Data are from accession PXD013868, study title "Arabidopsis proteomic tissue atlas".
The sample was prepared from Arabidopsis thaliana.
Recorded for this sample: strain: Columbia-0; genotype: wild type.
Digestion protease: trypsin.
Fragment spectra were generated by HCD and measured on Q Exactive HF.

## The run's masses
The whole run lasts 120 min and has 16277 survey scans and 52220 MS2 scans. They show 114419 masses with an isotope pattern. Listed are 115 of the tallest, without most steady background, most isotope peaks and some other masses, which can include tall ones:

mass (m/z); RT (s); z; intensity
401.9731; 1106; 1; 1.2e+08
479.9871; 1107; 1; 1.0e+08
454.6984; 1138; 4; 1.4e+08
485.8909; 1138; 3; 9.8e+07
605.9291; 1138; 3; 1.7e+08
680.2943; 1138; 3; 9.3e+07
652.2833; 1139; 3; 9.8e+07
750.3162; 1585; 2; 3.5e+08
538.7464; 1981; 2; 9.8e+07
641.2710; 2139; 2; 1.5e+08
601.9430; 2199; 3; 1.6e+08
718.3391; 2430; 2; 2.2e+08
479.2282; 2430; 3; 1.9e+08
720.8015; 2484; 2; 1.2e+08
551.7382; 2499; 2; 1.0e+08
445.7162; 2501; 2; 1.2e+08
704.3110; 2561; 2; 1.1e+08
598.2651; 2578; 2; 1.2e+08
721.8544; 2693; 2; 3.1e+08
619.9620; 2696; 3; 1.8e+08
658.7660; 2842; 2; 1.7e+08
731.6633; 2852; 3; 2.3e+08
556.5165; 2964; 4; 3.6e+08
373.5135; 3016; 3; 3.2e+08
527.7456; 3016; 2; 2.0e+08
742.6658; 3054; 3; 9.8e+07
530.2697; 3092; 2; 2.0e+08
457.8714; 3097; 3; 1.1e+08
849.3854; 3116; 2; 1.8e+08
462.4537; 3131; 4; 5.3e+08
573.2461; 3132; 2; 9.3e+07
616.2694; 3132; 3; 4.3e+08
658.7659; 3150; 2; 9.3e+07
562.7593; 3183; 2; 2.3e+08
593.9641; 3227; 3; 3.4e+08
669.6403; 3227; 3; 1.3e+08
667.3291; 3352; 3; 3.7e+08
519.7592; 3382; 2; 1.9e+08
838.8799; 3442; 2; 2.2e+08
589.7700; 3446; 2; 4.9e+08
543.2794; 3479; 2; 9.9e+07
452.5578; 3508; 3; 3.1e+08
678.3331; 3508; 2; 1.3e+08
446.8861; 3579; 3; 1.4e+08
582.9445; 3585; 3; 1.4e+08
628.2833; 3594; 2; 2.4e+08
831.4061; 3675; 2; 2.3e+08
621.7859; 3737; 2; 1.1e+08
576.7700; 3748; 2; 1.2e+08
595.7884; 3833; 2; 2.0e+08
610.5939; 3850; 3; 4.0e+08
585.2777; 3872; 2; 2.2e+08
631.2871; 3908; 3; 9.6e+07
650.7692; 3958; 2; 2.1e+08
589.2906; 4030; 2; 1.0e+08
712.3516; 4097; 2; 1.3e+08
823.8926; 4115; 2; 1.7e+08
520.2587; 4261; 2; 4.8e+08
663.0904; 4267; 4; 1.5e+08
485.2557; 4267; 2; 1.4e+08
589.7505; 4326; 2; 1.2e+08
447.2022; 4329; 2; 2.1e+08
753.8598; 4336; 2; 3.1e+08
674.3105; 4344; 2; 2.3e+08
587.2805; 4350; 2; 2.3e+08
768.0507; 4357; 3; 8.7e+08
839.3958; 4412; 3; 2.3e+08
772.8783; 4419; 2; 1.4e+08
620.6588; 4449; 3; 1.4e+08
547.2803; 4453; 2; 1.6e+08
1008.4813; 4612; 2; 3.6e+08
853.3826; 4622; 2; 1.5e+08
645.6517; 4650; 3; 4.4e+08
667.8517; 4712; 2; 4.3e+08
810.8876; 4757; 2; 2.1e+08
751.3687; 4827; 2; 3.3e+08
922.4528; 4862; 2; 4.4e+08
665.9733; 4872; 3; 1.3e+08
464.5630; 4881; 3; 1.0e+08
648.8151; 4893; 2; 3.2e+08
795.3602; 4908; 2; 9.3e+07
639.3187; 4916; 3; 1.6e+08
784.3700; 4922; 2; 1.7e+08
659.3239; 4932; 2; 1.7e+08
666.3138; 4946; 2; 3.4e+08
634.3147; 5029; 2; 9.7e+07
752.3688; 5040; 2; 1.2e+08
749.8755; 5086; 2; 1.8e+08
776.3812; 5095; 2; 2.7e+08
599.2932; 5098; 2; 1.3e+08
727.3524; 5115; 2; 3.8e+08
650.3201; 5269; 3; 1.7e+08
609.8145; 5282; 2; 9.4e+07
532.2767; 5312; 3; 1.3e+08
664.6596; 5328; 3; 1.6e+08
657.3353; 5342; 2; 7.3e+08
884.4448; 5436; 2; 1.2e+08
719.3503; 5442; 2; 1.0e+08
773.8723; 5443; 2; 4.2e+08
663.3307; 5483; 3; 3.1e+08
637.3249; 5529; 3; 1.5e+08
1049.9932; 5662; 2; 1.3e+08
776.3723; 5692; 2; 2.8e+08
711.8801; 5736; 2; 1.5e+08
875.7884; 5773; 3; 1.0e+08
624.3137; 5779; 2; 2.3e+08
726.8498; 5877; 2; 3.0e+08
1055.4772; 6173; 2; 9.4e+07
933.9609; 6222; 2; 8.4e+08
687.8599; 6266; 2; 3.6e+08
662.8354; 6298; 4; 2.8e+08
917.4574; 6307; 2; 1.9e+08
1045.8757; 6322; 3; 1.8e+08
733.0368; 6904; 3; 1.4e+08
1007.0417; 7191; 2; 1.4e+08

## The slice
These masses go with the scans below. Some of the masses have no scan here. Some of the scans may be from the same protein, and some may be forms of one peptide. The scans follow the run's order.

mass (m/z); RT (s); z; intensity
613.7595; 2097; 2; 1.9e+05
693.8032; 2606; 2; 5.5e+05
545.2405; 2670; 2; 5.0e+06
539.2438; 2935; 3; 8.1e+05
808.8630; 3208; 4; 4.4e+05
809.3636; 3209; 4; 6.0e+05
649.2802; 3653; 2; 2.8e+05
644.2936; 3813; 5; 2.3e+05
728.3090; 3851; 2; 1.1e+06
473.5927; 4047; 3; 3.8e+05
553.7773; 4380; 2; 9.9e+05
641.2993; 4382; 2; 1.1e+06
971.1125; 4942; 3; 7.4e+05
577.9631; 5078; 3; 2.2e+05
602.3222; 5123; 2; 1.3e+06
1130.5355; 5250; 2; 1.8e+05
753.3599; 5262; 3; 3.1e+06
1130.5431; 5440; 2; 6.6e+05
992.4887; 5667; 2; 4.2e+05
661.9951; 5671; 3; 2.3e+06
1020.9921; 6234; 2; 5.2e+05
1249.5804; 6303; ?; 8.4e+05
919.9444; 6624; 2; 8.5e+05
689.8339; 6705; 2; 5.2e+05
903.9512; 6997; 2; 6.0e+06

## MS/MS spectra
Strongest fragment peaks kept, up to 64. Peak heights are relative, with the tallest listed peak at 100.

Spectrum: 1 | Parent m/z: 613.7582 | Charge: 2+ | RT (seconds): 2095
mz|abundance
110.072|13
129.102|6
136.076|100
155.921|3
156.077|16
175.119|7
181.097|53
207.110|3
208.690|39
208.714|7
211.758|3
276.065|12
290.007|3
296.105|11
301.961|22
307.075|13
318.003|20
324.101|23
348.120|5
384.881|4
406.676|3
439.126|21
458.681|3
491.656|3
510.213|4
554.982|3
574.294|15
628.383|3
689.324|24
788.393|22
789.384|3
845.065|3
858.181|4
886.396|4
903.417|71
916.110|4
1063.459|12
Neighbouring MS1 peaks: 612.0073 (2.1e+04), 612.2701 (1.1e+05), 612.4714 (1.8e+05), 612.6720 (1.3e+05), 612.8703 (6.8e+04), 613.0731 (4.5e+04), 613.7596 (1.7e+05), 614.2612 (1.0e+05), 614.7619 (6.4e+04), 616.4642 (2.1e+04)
Identified fragments: {"y1": 175.12, "y5": 574.29, "y6": 689.32, "y7": 788.39, "y8": 903.42, "y9": 1063.46, "b2": 324.10, "b3": 439.13, "y8-NH3": 886.40, "a2": 296.11, "internal C(cam)D": 276.07, "Y immonium": 136.08}
Possible identities: {"YC(cam)DVDENGVR": "99%"}
Source protein: Inactive poly [ADP-ribose] polymerase RCD1 (RCD1, Q8RY59)

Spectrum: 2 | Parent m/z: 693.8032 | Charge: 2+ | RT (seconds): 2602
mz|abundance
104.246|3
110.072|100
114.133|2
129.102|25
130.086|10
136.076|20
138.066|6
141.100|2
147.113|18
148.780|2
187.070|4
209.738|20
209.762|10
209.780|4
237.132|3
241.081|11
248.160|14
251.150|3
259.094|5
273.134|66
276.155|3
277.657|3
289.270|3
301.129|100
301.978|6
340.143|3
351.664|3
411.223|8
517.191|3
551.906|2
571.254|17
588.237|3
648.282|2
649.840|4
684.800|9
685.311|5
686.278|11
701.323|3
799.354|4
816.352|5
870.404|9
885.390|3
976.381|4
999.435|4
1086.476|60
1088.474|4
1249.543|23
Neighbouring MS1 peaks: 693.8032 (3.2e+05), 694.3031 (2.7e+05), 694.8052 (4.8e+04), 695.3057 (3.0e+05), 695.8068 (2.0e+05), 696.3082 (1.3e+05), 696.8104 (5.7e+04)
Identified fragments: {"y1": 147.11, "y2": 248.16, "y3": 411.22, "y4": 571.25, "y5": 686.28, "y7": 870.40, "y8": 999.44, "y9": 1086.48, "y10": 1249.54, "b2": 301.13, "b5": 588.24, "b6": 701.32, "b7": 816.35, "b8": 976.38, "y1-H2O": 129.10, "y1-NH3": 130.09, "a2": 273.13, "precursor-H2O^2+": 684.80, "H immonium": 110.07, "Y immonium": 136.08}
Possible identities: {"HYSEAIDC(cam)YTK": "99%"}
Source protein: F20D22.10 protein (F20D22.10, O64494)

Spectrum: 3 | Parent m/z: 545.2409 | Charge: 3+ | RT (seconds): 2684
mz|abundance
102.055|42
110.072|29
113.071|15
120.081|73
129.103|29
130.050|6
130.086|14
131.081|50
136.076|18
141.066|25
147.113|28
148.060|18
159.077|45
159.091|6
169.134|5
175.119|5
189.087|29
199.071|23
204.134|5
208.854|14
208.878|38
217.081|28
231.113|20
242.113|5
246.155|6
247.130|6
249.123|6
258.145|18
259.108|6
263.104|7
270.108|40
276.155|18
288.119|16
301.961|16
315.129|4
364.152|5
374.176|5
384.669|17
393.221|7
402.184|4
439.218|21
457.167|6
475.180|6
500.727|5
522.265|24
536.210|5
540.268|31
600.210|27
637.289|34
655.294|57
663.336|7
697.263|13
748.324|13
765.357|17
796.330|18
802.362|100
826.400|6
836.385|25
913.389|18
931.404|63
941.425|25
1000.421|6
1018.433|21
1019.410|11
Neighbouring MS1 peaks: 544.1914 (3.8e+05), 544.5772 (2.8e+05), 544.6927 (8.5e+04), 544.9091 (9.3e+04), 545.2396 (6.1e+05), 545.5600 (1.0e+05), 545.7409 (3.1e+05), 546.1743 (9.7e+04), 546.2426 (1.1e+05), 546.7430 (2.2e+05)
Identified fragments: {"y1": 175.12, "y2": 246.16, "y3": 393.22, "y4": 522.27, "y5": 637.29, "y6": 765.36, "y7": 836.39, "b5": 600.21, "b6": 697.26, "b7": 796.33, "y6-NH3": 748.32, "y6-H2O^2+": 374.18, "b5-CH4SO": 536.21, "internal AQD": 315.13, "E immonium": 102.06, "H immonium": 110.07, "F immonium": 120.08}
Possible identities: {"M(ox)AEHDPVAQDEFAR picked at isotope +2": "95%"}
Source protein: Armadillo repeat only 4 (ARO4, Q38957)

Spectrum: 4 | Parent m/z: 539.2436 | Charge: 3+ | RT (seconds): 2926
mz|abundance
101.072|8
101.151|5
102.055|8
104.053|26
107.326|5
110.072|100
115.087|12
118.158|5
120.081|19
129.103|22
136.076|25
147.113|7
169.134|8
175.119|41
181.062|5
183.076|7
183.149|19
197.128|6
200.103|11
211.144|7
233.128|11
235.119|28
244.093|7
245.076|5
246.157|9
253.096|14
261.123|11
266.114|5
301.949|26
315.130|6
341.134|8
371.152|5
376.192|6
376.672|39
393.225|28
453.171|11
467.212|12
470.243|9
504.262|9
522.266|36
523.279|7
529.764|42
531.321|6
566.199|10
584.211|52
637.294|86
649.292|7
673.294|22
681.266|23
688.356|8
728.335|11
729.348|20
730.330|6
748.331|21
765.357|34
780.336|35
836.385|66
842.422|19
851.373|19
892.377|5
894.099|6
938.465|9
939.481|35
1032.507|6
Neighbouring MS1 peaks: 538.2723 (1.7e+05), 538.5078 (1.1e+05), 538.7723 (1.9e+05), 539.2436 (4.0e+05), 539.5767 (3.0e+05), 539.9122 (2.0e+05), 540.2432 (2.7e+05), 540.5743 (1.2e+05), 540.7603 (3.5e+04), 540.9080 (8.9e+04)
Identified fragments: {"y1": 175.12, "y2": 246.16, "y3": 393.23, "y4": 522.27, "y5": 637.29, "y6": 765.36, "y7": 836.39, "y9": 1032.51, "b5": 584.21, "b6": 681.27, "b6^2+": 341.13, "b7": 780.34, "b8": 851.37, "y3-NH3": 376.19, "y4-H2O": 504.26, "y6-NH3": 748.33, "b5-H2O": 566.20, "internal PV-CO": 169.13, "internal PV": 197.13, "internal AQ": 200.10, "internal QD": 244.09, "internal DE": 245.08, "internal AQD": 315.13, "internal AEHD": 453.17, "Q immonium": 101.07, "E immonium": 102.06, "M immonium": 104.05, "H immonium": 110.07, "F immonium": 120.08}
Possible identities: {"MAEHDPVAQDEFAR": "99%"}
Source protein: Armadillo repeat only 4 (ARO4, Q38957)

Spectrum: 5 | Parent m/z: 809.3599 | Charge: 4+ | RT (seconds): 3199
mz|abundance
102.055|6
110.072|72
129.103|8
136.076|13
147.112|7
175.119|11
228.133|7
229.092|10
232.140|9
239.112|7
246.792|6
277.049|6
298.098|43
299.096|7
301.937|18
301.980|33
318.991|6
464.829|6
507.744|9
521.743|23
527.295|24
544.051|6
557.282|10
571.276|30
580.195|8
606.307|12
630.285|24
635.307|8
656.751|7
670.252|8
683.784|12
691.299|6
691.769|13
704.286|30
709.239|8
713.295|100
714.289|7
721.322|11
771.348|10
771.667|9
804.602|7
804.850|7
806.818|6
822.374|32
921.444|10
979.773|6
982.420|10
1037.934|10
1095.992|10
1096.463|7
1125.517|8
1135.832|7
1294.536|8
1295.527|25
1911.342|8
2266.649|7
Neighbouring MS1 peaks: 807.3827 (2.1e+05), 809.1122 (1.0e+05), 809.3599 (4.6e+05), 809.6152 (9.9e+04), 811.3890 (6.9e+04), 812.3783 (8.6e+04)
Identified fragments: {"y1": 175.12, "y2": 232.14, "y5": 606.31, "y6": 721.32, "y7": 822.37, "y8": 921.44, "y17^2+": 982.42, "y19^2+": 1095.99, "b2": 298.10, "b5": 630.29, "b9^2+": 521.74, "b10^2+": 571.28, "b11^2+": 635.31, "b20^3+": 771.35, "y18-NH3^2+": 1037.93, "precursor-NH3^4+": 804.60, "internal VQ": 228.13, "internal HT": 239.11, "E immonium": 102.06, "H immonium": 110.07, "precursor-NH3^4+ isotope": 804.85}
Possible identities: {"HC(cam)FGKPSEVVQSNTEHTEEDVTDQM(ox)VGR picked at isotope +2": "75%", "HC(cam)FGKPSEVVQSN(deam)TEHTEEDVTDQM(ox)VGR picked at isotope +1": "10%"}
Source protein: Mal d 1-associated protein (At2g35900, Q9SJ60)

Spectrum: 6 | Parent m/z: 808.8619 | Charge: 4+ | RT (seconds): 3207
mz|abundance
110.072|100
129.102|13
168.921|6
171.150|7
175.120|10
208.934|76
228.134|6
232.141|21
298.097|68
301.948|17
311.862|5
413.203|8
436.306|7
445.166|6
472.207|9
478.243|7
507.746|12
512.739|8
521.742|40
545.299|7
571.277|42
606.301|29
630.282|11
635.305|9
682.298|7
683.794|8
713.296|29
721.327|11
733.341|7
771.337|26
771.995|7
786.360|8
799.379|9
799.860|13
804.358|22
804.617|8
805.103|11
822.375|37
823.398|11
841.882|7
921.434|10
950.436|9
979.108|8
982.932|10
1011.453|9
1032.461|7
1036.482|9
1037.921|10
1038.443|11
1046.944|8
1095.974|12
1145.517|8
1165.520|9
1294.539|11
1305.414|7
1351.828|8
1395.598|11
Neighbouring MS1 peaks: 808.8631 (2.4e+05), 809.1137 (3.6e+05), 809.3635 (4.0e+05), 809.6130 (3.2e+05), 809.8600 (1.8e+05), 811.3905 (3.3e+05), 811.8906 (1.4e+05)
Identified fragments: {"y1": 175.12, "y2": 232.14, "y4": 478.24, "y5": 606.30, "y6": 721.33, "y7": 822.38, "y8": 921.43, "y9": 1036.48, "y10": 1165.52, "y11": 1294.54, "y12": 1395.60, "y19^2+": 1095.97, "y20^2+": 1145.52, "y26^3+": 979.11, "y27^3+": 1032.46, "b2": 298.10, "b3": 445.17, "b5": 630.28, "b8^2+": 472.21, "b9^2+": 521.74, "b10^2+": 571.28, "b11^2+": 635.31, "b14^2+": 786.36, "b20^3+": 771.34, "b21^3+": 804.36, "y18-NH3^2+": 1037.92, "b9-H2O^2+": 512.74, "b15-H2O^2+": 841.88, "precursor-NH3^4+": 804.62, "internal VQ": 228.13, "internal PSEV": 413.20, "H immonium": 110.07}
Possible identities: {"HC(cam)FGKPSEVVQSNTEHTEEDVTDQM(ox)VGR": "99%"}
Source protein: Mal d 1-associated protein (At2g35900, Q9SJ60)

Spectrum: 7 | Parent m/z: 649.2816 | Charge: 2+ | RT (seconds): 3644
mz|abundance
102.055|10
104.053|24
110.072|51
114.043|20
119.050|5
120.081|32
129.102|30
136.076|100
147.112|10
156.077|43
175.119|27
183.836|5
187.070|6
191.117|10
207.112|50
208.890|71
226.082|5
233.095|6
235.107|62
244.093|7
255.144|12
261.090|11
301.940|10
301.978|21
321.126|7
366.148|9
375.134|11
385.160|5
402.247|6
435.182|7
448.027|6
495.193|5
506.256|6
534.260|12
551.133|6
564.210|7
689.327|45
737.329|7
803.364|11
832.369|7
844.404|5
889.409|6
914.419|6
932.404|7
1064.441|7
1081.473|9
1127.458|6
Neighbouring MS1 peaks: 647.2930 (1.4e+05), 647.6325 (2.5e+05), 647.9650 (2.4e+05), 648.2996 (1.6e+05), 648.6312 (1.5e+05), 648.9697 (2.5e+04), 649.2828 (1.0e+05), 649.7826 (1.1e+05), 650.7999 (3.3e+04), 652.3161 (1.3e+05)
Identified fragments: {"y1": 156.08, "y2": 255.14, "y6": 689.33, "y7": 803.36, "y8": 932.40, "b2": 235.11, "b3": 366.15, "b4": 495.19, "a2": 207.11, "internal EN-H2O": 226.08, "internal ME-CO": 233.10, "internal EN": 244.09, "internal ME": 261.09, "internal MEN": 375.13, "E immonium": 102.06, "M immonium": 104.05, "H immonium": 110.07, "Y immonium": 136.08}
Possible identities: {"YAMENPSSYVH": "99%"}
Source protein: UDP-glucuronate 4-epimerase 3 (GAE3, O81312) (or a close relative)

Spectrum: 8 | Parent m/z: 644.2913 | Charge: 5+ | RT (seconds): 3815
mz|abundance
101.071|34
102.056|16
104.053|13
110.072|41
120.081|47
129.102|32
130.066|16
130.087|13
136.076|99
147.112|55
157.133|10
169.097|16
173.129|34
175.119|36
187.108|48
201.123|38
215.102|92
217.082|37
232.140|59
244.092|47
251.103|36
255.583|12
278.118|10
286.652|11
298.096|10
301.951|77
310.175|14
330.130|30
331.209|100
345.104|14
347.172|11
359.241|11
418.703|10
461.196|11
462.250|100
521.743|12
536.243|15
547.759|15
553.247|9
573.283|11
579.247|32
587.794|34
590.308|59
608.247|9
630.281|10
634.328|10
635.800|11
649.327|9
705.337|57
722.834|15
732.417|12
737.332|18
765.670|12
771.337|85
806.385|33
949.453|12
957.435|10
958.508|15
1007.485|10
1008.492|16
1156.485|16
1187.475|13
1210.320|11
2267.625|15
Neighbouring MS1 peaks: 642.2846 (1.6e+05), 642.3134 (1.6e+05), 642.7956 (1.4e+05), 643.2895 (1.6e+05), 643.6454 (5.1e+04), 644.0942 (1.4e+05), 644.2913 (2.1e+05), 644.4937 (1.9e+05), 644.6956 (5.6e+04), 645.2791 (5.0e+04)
Identified fragments: {"y1": 175.12, "y2": 232.14, "y3": 331.21, "y4": 462.25, "y5": 590.31, "y6": 705.34, "y7": 806.39, "b2": 298.10, "b5": 630.28, "b9^2+": 521.74, "b20^2+": 1156.49, "b20^3+": 771.34, "y5-NH3": 573.28, "Q immonium": 101.07, "E immonium": 102.06, "M immonium": 104.05, "H immonium": 110.07, "F immonium": 120.08}
Possible identities: {"HC(cam)FGKPSEVVQSNTEHTEEDVTDQMVGR picked at isotope +1": "65%", "HC(cam)FGKPSEVVQ(deam)SNTEHTEEDVTDQMVGR": "15%", "HC(cam)FGKPSEVVQSN(deam)TEHTEEDVTDQMVGR": "10%"}
Source protein: Mal d 1-associated protein (At2g35900, Q9SJ60)

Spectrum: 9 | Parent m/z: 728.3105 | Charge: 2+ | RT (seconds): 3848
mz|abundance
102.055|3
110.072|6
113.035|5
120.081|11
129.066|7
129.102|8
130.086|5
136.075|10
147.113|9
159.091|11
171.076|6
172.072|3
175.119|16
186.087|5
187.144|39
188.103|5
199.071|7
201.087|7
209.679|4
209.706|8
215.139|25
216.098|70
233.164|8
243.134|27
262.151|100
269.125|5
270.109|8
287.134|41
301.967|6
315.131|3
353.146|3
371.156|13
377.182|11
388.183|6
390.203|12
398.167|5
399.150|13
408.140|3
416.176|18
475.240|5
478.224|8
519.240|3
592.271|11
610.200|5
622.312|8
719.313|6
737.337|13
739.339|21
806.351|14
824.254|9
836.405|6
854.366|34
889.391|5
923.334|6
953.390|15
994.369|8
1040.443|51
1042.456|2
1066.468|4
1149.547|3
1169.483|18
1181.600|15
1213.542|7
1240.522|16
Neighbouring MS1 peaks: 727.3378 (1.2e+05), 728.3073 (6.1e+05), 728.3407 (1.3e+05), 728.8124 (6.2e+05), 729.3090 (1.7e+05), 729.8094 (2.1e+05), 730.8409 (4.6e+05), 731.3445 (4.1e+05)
Identified fragments: {"y1": 175.12, "y2": 262.15, "y3": 377.18, "y4": 478.22, "y5": 592.27, "y6": 739.34, "y7": 854.37, "y8": 1040.44, "y9": 1169.48, "y10": 1240.52, "b2": 216.10, "b3": 287.13, "b4": 416.18, "b2-NH3": 199.07, "b3-H2O": 269.13, "b3-NH3": 270.11, "b4-H2O": 398.17, "b4-NH3": 399.15, "a2": 188.10, "a4": 388.18, "precursor-H2O^2+": 719.31, "internal NA": 186.09, "internal AE": 201.09, "internal NAE": 315.13, "E immonium": 102.06, "F immonium": 120.08, "W immonium": 159.09}
Possible identities: {"TNAEWDFNTN(deam)SR": "99%"}
Source protein: Carbamoyl phosphate synthase small chain, chloroplastic (CARA, Q9LVW7)

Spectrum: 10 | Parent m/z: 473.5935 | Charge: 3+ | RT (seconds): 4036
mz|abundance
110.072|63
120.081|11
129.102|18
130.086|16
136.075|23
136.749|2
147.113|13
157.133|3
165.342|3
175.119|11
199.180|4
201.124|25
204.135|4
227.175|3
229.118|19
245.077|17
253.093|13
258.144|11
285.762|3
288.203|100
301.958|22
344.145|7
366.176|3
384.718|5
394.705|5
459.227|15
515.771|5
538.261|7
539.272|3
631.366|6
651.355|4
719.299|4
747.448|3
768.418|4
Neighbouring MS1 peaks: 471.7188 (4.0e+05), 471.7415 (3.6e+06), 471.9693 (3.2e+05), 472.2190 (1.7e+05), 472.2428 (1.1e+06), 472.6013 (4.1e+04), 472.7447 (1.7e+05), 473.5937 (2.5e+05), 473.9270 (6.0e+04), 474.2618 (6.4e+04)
Identified fragments: {"y1": 147.11, "y5": 631.37, "y6": 768.42, "y6^2+": 384.72, "b2": 253.09, "b3": 366.18, "b5": 538.26, "b6": 651.36, "b7^2+": 394.71, "b8^2+": 459.23, "b9^2+": 515.77, "y1-H2O": 129.10, "y1-NH3": 130.09, "y2-H2O": 258.14, "H immonium": 110.07}
Possible identities: {"HDLTAIHEILEK": "99%"}
Source protein: Serine/threonine-protein kinase BSK5 (BSK5, Q9FIL1)

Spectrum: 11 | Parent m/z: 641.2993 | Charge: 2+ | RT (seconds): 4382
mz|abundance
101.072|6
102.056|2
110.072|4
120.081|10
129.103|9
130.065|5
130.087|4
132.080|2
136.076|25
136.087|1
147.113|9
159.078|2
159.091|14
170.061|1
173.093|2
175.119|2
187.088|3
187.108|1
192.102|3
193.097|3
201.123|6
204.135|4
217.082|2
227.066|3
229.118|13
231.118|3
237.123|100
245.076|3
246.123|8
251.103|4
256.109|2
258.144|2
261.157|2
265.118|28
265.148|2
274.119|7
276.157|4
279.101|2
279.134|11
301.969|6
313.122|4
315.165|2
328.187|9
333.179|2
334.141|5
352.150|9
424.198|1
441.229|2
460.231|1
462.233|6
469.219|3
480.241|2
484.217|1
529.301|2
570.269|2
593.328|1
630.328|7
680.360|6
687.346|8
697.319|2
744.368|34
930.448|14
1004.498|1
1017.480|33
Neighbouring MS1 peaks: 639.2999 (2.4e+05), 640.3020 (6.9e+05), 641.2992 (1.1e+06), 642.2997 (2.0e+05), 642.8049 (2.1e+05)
Identified fragments: {"y1": 147.11, "y2": 276.16, "y3": 462.23, "y5": 630.33, "y6": 687.35, "y7": 744.37, "y8": 930.45, "y9": 1017.48, "b2": 265.12, "b3": 352.15, "y1-H2O": 129.10, "y1-NH3": 130.09, "y2-H2O": 258.14, "b3-H2O": 334.14, "a2": 237.12, "internal SW-CO": 246.12, "internal YS": 251.10, "internal SW-H2O": 256.11, "internal SW": 274.12, "internal PAWE": 484.22, "E immonium": 102.06, "Y immonium": 136.08, "W immonium": 159.09}
Possible identities: {"TYSWGGPAWEK": "99%"}
Source protein: UDP-glucuronate 4-epimerase 3 (GAE3, O81312) (or a close relative)

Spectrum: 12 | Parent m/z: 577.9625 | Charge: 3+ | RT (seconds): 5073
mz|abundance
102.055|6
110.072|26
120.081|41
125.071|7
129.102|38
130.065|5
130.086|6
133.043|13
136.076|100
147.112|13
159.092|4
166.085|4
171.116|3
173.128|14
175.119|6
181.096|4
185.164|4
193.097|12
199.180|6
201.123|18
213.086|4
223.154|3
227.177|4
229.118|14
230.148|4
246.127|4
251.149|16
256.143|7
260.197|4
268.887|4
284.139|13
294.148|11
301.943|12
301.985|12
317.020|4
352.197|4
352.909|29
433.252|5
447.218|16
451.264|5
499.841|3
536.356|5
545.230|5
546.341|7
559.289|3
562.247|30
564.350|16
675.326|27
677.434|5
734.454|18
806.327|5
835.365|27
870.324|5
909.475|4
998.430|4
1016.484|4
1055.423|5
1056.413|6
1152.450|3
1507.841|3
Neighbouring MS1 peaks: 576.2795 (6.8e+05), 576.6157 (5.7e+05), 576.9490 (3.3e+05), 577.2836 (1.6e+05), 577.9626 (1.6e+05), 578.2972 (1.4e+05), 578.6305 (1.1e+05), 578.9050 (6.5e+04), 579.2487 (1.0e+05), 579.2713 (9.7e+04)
Identified fragments: {"y1": 147.11, "y4": 447.22, "y5": 562.25, "y6": 675.33, "y7": 835.37, "y8": 998.43, "b2": 251.15, "b4": 451.26, "b5": 564.35, "b6": 677.43, "b7": 734.45, "y1-H2O": 129.10, "y1-NH3": 130.09, "b4-H2O": 433.25, "b5-H2O": 546.34, "a2": 223.15, "a5": 536.36, "internal VT-CO": 173.13, "internal LL-CO": 199.18, "internal VT": 201.12, "internal LL": 227.18, "internal LD": 229.12, "E immonium": 102.06, "H immonium": 110.07, "C(cam) immonium": 133.04, "Y immonium": 136.08}
Possible identities: {"HLVTLLGYC(cam)LDGNEK": "99%"}
Source protein: Receptor protein kinase TMK1 (TMK1, P43298)

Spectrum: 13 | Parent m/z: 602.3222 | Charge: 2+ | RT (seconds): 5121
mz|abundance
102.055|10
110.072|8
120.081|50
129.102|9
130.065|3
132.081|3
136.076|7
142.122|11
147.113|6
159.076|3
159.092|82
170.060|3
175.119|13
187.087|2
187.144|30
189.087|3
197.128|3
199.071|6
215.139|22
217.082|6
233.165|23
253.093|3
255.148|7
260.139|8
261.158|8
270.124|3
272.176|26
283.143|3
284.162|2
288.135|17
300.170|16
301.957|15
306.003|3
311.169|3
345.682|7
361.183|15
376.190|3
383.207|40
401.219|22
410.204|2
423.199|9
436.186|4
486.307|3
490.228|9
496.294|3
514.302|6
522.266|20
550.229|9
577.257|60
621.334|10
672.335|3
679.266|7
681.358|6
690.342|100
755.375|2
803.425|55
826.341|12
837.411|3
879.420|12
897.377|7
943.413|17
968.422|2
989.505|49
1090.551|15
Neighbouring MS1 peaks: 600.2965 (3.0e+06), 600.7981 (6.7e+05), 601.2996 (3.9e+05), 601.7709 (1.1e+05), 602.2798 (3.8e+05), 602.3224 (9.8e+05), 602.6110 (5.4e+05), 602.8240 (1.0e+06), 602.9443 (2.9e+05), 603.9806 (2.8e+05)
Identified fragments: {"y1": 175.12, "y3": 361.18, "y4": 490.23, "y5": 577.26, "y6": 690.34, "y7": 803.43, "y8": 989.51, "y9": 1090.55, "b2": 215.14, "b3": 401.22, "b4": 514.30, "y6-H2O": 672.34, "b2-H2O": 197.13, "b3-H2O": 383.21, "b4-H2O": 496.29, "a2": 187.14, "a4": 486.31, "internal SE-CO": 189.09, "internal SE-H2O": 199.07, "internal SE": 217.08, "internal TW-CO": 260.14, "internal TW-H2O": 270.12, "internal WL-CO": 272.18, "internal TW": 288.14, "internal WL": 300.17, "E immonium": 102.06, "W immonium": 159.09}
Possible identities: {"ITWLLSEGER": "99%"}
Source protein: Aldehyde dehydrogenase 22A1 (ALDH22A1, Q0WSF1)
Probable second peptide in the scan: HDVAVVSEAAFENC(cam)EK, 3+, precursor 602.28. Ions: y1 147.11, b2 253.09, b4 423.20, y3 436.19, b5 522.27, y4 550.23, b6 621.33, y5 679.27, y6 826.34, b8 837.41, y7 897.38

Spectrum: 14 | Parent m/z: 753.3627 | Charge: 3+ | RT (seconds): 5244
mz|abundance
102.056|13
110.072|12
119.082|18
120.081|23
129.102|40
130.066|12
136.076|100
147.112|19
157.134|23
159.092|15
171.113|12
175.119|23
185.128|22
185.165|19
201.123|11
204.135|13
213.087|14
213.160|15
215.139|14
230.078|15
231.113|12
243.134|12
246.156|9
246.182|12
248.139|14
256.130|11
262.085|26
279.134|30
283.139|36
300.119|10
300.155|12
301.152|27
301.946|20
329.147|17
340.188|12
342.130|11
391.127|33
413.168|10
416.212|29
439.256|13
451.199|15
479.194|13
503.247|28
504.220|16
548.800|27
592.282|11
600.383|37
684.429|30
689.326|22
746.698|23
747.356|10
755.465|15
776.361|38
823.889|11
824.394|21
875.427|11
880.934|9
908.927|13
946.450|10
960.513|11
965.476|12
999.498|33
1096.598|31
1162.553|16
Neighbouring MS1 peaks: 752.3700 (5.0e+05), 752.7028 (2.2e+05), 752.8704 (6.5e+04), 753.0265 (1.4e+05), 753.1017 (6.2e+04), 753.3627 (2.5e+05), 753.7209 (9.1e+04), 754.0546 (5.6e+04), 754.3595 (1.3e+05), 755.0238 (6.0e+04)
Identified fragments: {"y1": 175.12, "y5": 600.38, "y13^2+": 823.89, "y15^2+": 908.93, "y16^2+": 965.48, "b3": 230.08, "b4": 329.15, "b9-NH3": 824.39, "a4": 301.15, "precursor-H2O^3+": 747.36, "internal DPS": 300.12, "F immonium": 120.08, "Y immonium": 136.08}
Possible identities: {"GDGVLGLDNFNDYYDPSLKR": "60%", "GDGVIGLDNFNDYYDPSLKR": "30%"}
Source protein: UDP-glucuronate 4-epimerase 3 (GAE3, O81312) (or a close relative)

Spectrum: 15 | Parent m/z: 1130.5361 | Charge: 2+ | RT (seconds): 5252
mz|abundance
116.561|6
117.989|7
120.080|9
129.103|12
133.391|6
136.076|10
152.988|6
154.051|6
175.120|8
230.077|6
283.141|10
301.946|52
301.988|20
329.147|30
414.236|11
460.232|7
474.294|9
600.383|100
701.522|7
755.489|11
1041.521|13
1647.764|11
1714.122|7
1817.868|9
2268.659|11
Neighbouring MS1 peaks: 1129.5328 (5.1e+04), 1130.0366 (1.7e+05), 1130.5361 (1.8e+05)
Identified fragments: {"y1": 175.12, "y5": 600.38, "y8": 1041.52, "y15": 1817.87, "b3": 230.08, "b4": 329.15, "F immonium": 120.08, "Y immonium": 136.08}
Possible identities: {"GDGVLGLDN(deam)FNDYYDPSLKR picked at isotope +1": "35%", "GDGVLGLDNFN(deam)DYYDPSLKR picked at isotope +1": "25%", "GDGVLGLDNFNDYYDPSLKR picked at isotope +2": "15%", "GDGVIGLDNFNDYYDPSLKR picked at isotope +2": "15%"}
Source protein: UDP-glucuronate 4-epimerase 3 (GAE3, O81312) (or a close relative)

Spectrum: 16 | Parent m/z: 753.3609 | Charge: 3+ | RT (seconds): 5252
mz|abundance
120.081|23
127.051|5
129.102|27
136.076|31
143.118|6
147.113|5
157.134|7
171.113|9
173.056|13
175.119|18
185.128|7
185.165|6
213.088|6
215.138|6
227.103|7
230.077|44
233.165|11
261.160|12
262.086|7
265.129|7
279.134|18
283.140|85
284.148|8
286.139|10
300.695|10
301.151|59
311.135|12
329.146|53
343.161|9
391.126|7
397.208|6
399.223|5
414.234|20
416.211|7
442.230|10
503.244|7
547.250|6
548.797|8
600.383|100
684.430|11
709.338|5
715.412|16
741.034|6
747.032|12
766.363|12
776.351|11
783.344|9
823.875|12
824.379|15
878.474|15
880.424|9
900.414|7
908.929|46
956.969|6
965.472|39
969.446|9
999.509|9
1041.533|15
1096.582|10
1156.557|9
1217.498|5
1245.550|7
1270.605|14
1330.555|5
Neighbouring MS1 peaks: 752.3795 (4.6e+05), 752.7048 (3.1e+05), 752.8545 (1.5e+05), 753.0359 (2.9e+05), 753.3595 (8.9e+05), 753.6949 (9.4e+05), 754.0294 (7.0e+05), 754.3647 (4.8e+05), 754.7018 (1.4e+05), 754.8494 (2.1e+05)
Identified fragments: {"y1": 175.12, "y5": 600.38, "y5^2+": 300.70, "y6": 715.41, "y7": 878.47, "y8": 1041.53, "y9": 1156.56, "y10": 1270.61, "y11^2+": 709.34, "y12^2+": 766.36, "y13^2+": 823.88, "y14^2+": 880.42, "y15^2+": 908.93, "y16^2+": 965.47, "b2": 173.06, "b3": 230.08, "b4": 329.15, "b5": 442.23, "y15-NH3^2+": 900.41, "b4-H2O": 311.14, "b9-NH3": 824.38, "a4": 301.15, "a5": 414.23, "internal LG-CO": 143.12, "internal LG": 171.11, "internal DP": 213.09, "internal GLD": 286.14, "internal LDN": 343.16, "internal LGLD": 399.22, "F immonium": 120.08, "Y immonium": 136.08}
Possible identities: {"GDGVLGLDNFNDYYDPSLKR": "65%", "GDGVIGLDNFNDYYDPSLKR": "35%"}
Source protein: UDP-glucuronate 4-epimerase 3 (GAE3, O81312) (or a close relative)

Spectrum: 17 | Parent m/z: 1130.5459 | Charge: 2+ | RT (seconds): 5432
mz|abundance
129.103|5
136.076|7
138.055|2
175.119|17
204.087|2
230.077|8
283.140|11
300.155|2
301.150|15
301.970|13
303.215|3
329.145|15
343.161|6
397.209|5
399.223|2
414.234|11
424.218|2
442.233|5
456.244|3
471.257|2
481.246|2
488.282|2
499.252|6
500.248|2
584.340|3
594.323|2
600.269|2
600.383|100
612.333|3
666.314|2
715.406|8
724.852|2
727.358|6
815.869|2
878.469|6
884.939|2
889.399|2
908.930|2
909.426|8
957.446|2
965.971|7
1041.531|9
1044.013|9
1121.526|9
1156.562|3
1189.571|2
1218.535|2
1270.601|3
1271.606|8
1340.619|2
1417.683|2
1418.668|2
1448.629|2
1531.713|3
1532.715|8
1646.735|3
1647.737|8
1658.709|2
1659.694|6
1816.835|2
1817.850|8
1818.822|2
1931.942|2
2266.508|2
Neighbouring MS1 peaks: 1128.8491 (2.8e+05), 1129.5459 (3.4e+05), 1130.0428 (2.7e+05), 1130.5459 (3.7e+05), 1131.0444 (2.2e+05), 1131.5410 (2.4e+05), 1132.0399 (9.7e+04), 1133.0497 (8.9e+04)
Identified fragments: {"y1": 175.12, "y2": 303.22, "y5": 600.38, "y6": 715.41, "y7": 878.47, "y8": 1041.53, "y9": 1156.56, "y10": 1270.60, "y11": 1417.68, "y12": 1532.72, "y13": 1647.74, "y15": 1817.85, "y15^2+": 909.43, "y16^2+": 965.97, "y18^2+": 1044.01, "b3": 230.08, "b4": 329.15, "b5": 442.23, "b6": 499.25, "b7": 612.33, "b8": 727.36, "b12": 1218.54, "b15": 1659.69, "y13-NH3^2+": 815.87, "y16-NH3^2+": 957.45, "b5-H2O": 424.22, "b6-H2O": 481.25, "b7-H2O": 594.32, "a4": 301.15, "a5": 414.23, "a6": 471.26, "a7": 584.34, "precursor-NH3^2+": 1121.53, "internal LGLD": 399.22, "Y immonium": 136.08, "y10 isotope": 1271.61}
Possible identities: {"GDGVLGLDN(deam)FNDYYDPSLKR picked at isotope +1": "50%", "GDGVLGLDNFN(deam)DYYDPSLKR picked at isotope +1": "30%"}
Source protein: UDP-glucuronate 4-epimerase 3 (GAE3, O81312) (or a close relative), if the peptide is right

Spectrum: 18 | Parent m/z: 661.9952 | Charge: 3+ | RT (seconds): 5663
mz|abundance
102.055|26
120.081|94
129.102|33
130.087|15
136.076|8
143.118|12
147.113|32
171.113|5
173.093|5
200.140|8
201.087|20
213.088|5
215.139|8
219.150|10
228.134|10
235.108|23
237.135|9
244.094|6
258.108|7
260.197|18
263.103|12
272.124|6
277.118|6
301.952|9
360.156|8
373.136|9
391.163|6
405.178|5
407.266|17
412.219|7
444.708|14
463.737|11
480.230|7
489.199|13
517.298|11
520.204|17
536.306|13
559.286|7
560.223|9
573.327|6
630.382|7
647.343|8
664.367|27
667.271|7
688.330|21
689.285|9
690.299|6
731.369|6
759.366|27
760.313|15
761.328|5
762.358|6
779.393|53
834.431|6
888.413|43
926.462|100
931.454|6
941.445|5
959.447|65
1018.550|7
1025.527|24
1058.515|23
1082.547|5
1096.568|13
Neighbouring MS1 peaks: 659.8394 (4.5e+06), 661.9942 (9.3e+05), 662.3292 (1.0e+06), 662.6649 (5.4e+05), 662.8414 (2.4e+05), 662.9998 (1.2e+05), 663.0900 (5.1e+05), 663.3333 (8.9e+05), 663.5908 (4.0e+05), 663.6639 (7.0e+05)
Identified fragments: {"y1": 147.11, "y2": 260.20, "y3": 407.27, "y4": 536.31, "y5": 664.37, "y6": 779.39, "y7": 926.46, "y7^2+": 463.74, "y8": 1025.53, "y9": 1096.57, "b2": 200.14, "b4": 412.22, "b5": 559.29, "b6": 688.33, "b7": 759.37, "b8": 888.41, "b8^2+": 444.71, "b9": 959.45, "b9^2+": 480.23, "b10": 1058.52, "y1-H2O": 129.10, "y1-NH3": 130.09, "y5-NH3": 647.34, "b9-H2O": 941.45, "a7": 731.37, "a9": 931.45, "internal AV-CO": 143.12, "internal AV": 171.11, "internal EA-CO": 173.09, "internal EA": 201.09, "internal PD": 213.09, "internal DF-CO": 235.11, "internal DQ": 244.09, "internal QE": 258.11, "internal DF": 263.10, "internal AEA": 272.12, "internal FE": 277.12, "internal PDF": 360.16, "internal DQE": 373.14, "internal FDQ": 391.16, "internal QEF": 405.18, "internal PDFE": 489.20, "internal FDQE": 520.20, "E immonium": 102.06, "F immonium": 120.08}
Possible identities: {"KAPDFEAEAVFDQEFIK": "99%"}
Source protein: 2-Cys peroxiredoxin BAS1, chloroplastic (BAS1, Q96291) (or a close relative)

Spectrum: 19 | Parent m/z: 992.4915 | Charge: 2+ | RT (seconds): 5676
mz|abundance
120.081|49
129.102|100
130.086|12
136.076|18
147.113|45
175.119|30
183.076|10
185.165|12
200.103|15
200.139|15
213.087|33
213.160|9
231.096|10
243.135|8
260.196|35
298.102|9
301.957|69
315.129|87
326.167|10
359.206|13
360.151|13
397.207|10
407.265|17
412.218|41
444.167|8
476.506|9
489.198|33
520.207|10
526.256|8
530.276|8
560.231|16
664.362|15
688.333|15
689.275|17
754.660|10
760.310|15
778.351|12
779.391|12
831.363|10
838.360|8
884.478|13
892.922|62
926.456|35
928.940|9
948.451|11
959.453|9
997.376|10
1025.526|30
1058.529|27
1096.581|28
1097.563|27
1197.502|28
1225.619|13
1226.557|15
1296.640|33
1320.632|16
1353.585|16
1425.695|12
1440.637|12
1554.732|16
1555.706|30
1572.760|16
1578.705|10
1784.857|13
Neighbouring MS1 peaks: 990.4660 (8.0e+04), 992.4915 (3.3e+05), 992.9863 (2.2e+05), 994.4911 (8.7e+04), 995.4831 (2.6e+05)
Same neutral mass as scan 18, at another charge and at about the same time. The peaks in common include scan 18's y1, y2, y3, y5, y6, y7, y8 and y9.
Identified fragments: {"y1": 147.11, "y2": 260.20, "y3": 407.27, "y5": 664.36, "y6": 779.39, "y7": 926.46, "y8": 1025.53, "y9": 1096.58, "y10": 1225.62, "y11": 1296.64, "y12": 1425.70, "y13": 1572.76, "y15": 1784.86, "y15^2+": 892.92, "b2": 200.14, "b4": 412.22, "b6": 688.33, "b9": 959.45, "b10": 1058.53, "b12": 1320.63, "y1-H2O": 129.10, "y1-NH3": 130.09, "y13-H2O": 1554.73, "y13-NH3": 1555.71, "internal PD": 213.09, "internal PDFE": 489.20, "internal FDQE": 520.21, "internal PDFEAE": 689.28, "F immonium": 120.08}
Possible identities: {"KAPDFEAEAVFDQEFIK": "99%"}
Source protein: 2-Cys peroxiredoxin BAS1, chloroplastic (BAS1, Q96291) (or a close relative)

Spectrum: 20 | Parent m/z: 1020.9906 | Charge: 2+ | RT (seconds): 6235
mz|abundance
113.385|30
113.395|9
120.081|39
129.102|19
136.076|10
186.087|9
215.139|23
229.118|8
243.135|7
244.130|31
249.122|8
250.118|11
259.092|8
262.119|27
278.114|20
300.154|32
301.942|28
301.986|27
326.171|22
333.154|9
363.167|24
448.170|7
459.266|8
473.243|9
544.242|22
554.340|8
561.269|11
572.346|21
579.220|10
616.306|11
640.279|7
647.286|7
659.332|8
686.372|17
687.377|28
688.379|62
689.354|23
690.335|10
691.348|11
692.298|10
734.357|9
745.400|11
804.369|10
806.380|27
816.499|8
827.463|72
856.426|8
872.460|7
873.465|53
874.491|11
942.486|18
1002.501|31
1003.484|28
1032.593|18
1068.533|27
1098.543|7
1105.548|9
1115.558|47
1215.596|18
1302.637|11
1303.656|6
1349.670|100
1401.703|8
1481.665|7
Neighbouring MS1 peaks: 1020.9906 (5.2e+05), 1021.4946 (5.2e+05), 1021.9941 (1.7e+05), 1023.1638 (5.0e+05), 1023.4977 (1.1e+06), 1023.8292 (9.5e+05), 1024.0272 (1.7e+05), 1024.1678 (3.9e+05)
Identified fragments: {"y7": 827.46, "y8": 942.49, "y9": 1105.55, "y11": 1349.67, "b2": 229.12, "b3": 300.15, "b5": 561.27, "b6": 692.30, "y1-H2O": 129.10, "b5-NH3": 544.24, "internal AFN": 333.15, "F immonium": 120.08, "Y immonium": 136.08}
Possible identities: {"LDAFNMPFYDPNVQELK": "90%"}
Source protein: Salicylate/benzoate carboxyl methyltransferase (BSMT1, Q6XMI3)

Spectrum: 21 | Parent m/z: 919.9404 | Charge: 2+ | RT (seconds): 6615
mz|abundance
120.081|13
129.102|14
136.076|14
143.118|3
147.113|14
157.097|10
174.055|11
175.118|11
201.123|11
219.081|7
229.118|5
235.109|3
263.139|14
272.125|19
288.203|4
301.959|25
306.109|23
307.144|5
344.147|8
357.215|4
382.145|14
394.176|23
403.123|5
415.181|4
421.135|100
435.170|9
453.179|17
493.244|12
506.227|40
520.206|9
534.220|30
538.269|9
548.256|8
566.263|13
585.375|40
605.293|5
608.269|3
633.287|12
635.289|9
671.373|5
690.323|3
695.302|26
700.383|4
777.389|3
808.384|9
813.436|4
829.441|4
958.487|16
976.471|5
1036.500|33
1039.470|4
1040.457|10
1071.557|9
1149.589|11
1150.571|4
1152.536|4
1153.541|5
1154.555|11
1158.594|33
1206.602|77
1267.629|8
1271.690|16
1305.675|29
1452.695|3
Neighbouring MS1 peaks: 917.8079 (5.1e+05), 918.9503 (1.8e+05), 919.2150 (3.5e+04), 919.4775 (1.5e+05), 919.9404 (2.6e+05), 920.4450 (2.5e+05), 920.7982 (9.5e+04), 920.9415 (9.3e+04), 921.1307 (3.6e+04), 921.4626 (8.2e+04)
Identified fragments: {"y1": 147.11, "y2": 307.14, "y3": 394.18, "y4": 493.24, "y5": 608.27, "y6": 695.30, "y7": 808.38, "y9": 1036.50, "y10": 1149.59, "y11": 1206.60, "y12": 1305.68, "b2": 306.11, "b3": 421.14, "b4": 534.22, "b5": 633.29, "y1-H2O": 129.10, "b3-H2O": 403.12, "a4": 506.23, "a5": 605.29, "internal VG": 157.10, "internal IS": 201.12, "internal DI": 229.12}
Possible identities: {"SW(diox)DIVGIDLISDVSC(cam)K": "80%", "SW(diox)DIVGLDLISDVSC(cam)K": "5%"}
Source protein: Carbamoyl phosphate synthase small chain, chloroplastic (CARA, Q9LVW7)

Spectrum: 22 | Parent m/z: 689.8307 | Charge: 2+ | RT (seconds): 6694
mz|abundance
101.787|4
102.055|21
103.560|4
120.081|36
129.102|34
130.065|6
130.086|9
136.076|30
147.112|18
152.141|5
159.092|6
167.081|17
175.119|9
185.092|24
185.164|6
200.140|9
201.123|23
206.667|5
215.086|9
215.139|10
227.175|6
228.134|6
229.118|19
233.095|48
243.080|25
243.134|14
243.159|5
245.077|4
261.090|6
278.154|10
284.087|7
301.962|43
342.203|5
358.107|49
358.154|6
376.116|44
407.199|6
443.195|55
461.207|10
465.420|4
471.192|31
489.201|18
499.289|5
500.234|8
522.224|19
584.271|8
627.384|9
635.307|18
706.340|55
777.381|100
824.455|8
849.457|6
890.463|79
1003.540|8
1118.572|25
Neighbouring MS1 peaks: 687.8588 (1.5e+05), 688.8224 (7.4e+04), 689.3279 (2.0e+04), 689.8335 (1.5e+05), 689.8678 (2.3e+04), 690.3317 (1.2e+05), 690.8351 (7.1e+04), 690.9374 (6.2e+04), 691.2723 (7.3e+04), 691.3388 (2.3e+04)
Identified fragments: {"y1": 147.11, "y2": 278.15, "y3": 407.20, "y4": 522.22, "y5": 635.31, "y6": 706.34, "y7": 777.38, "y8": 890.46, "y9": 1003.54, "y10": 1118.57, "b2": 261.09, "b3": 376.12, "b4": 489.20, "y1-H2O": 129.10, "y1-NH3": 130.09, "b2-H2O": 243.08, "b3-H2O": 358.11, "b4-H2O": 471.19, "b5-H2O": 584.27, "a1": 102.06, "a2": 233.10, "a4": 461.21, "internal DI-CO": 201.12, "internal II": 227.18, "internal DI": 229.12, "internal DE": 245.08, "internal DII": 342.20}
Possible identities: {"EMDIIAALDEMK": "99%"}
Source protein: Splicing factor YJU2 (CWC16B, A8MR03)

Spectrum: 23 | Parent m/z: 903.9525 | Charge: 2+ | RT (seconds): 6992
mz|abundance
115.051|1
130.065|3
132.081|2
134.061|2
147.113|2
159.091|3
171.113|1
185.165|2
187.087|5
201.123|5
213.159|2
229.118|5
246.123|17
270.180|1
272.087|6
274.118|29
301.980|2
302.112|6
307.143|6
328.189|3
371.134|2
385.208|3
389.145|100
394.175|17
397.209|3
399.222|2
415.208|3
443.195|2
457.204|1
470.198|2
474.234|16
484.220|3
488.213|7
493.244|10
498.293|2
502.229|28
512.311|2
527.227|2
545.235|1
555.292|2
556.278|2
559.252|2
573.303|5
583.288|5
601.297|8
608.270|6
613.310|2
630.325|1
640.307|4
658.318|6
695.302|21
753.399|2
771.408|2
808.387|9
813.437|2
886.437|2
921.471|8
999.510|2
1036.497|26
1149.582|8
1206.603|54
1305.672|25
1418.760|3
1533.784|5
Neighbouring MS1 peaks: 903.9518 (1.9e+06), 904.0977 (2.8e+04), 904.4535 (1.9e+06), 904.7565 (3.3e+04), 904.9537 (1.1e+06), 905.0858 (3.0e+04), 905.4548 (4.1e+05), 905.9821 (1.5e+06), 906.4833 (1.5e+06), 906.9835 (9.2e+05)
Identified fragments: {"y1": 147.11, "y2": 307.14, "y3": 394.18, "y4": 493.24, "y5": 608.27, "y6": 695.30, "y7": 808.39, "y8": 921.47, "y9": 1036.50, "y10": 1149.58, "y11": 1206.60, "y12": 1305.67, "y13": 1418.76, "y14": 1533.78, "b2": 274.12, "b3": 389.15, "b4": 502.23, "b5": 601.30, "b6": 658.32, "b7": 771.41, "b8": 886.44, "b9": 999.51, "b3-H2O": 371.13, "b4-H2O": 484.22, "b5-H2O": 583.29, "b6-H2O": 640.31, "b7-H2O": 753.40, "a2": 246.12, "a4": 474.23, "a5": 573.30, "a6": 630.33, "internal GI": 171.11, "internal IV-CO": 185.17, "internal IS": 201.12, "internal IV": 213.16, "internal DI": 229.12, "internal IVG": 270.18, "internal WD": 302.11, "internal DIV": 328.19, "internal DIVG": 385.21, "internal GIDL": 399.22, "W immonium": 159.09}
Possible identities: {"SWDIVGIDLISDVSC(cam)K": "85%", "SWDIVGLDLISDVSC(cam)K": "10%"}
Source protein: Carbamoyl phosphate synthase small chain, chloroplastic (CARA, Q9LVW7)

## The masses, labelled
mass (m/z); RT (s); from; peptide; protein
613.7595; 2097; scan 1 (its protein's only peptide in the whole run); YC(cam)DVDENGVR; RCD1 (rests on one peptide)
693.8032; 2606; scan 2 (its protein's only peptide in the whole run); HYSEAIDC(cam)YTK; F20D22.10 (rests on one peptide)
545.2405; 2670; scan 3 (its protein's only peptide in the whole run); M(ox)AEHDPVAQDEFAR picked at isotope +2; ARO4 (rests on one peptide)
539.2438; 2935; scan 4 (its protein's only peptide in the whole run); MAEHDPVAQDEFAR; ARO4 (rests on one peptide)
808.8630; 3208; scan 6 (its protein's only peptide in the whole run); HC(cam)FGKPSEVVQSNTEHTEEDVTDQM(ox)VGR; Mal d 1-associated protein (Q9SJ60) (rests on one peptide)
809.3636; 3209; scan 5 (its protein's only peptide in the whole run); HC(cam)FGKPSEVVQSNTEHTEEDVTDQM(ox)VGR picked at isotope +2 (uncertain); Mal d 1-associated protein (Q9SJ60) (rests on one peptide)
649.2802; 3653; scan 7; YAMENPSSYVH; GAE3 (or a close relative)
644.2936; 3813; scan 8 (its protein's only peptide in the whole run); HC(cam)FGKPSEVVQSNTEHTEEDVTDQMVGR picked at isotope +1 (uncertain); Mal d 1-associated protein (Q9SJ60) (rests on one peptide)
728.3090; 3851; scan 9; TNAEWDFNTN(deam)SR; CARA
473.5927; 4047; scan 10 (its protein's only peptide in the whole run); HDLTAIHEILEK; BSK5 (rests on one peptide)
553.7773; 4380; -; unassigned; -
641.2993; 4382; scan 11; TYSWGGPAWEK; GAE3 (or a close relative)
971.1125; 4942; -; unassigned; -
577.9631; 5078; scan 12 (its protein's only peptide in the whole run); HLVTLLGYC(cam)LDGNEK; TMK1 (rests on one peptide)
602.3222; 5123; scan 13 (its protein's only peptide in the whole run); ITWLLSEGER; ALDH22A1 (rests on one peptide)
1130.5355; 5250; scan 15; GDGVLGLDN(deam)FNDYYDPSLKR picked at isotope +1 (I or L uncertain); GAE3 (or a close relative)
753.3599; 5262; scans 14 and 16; GDGVLGLDNFNDYYDPSLKR (I or L uncertain); GAE3 (or a close relative)
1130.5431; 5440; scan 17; GDGVLGLDN(deam)FNDYYDPSLKR picked at isotope +1 (only a guess); GAE3 (or a close relative), if the peptide is right
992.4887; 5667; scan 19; KAPDFEAEAVFDQEFIK; BAS1 (or a close relative)
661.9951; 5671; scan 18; KAPDFEAEAVFDQEFIK; BAS1 (or a close relative)
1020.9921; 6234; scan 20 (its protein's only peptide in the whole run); LDAFNMPFYDPNVQELK; BSMT1 (rests on one peptide)
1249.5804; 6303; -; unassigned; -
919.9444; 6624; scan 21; SW(diox)DIVGIDLISDVSC(cam)K (I or L uncertain); CARA
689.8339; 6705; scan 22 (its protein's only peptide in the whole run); EMDIIAALDEMK; CWC16B (rests on one peptide)
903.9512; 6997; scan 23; SWDIVGIDLISDVSC(cam)K; CARA

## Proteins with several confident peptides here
- Scans 7, 11, 14, 15 and 16: 3 peptides of UDP-glucuronate 4-epimerase 3 (GAE3, O81312). These scans cover residues 67-77, 114-133 and 180-190 of its 430 residues. Each could also come from a close relative. Scan 17 may belong here too.
- Scans 9, 21 and 23: 2 peptides of Carbamoyl phosphate synthase small chain, chloroplastic (CARA, Q9LVW7). These scans cover residues 202-217 and 226-237 of its 430 residues.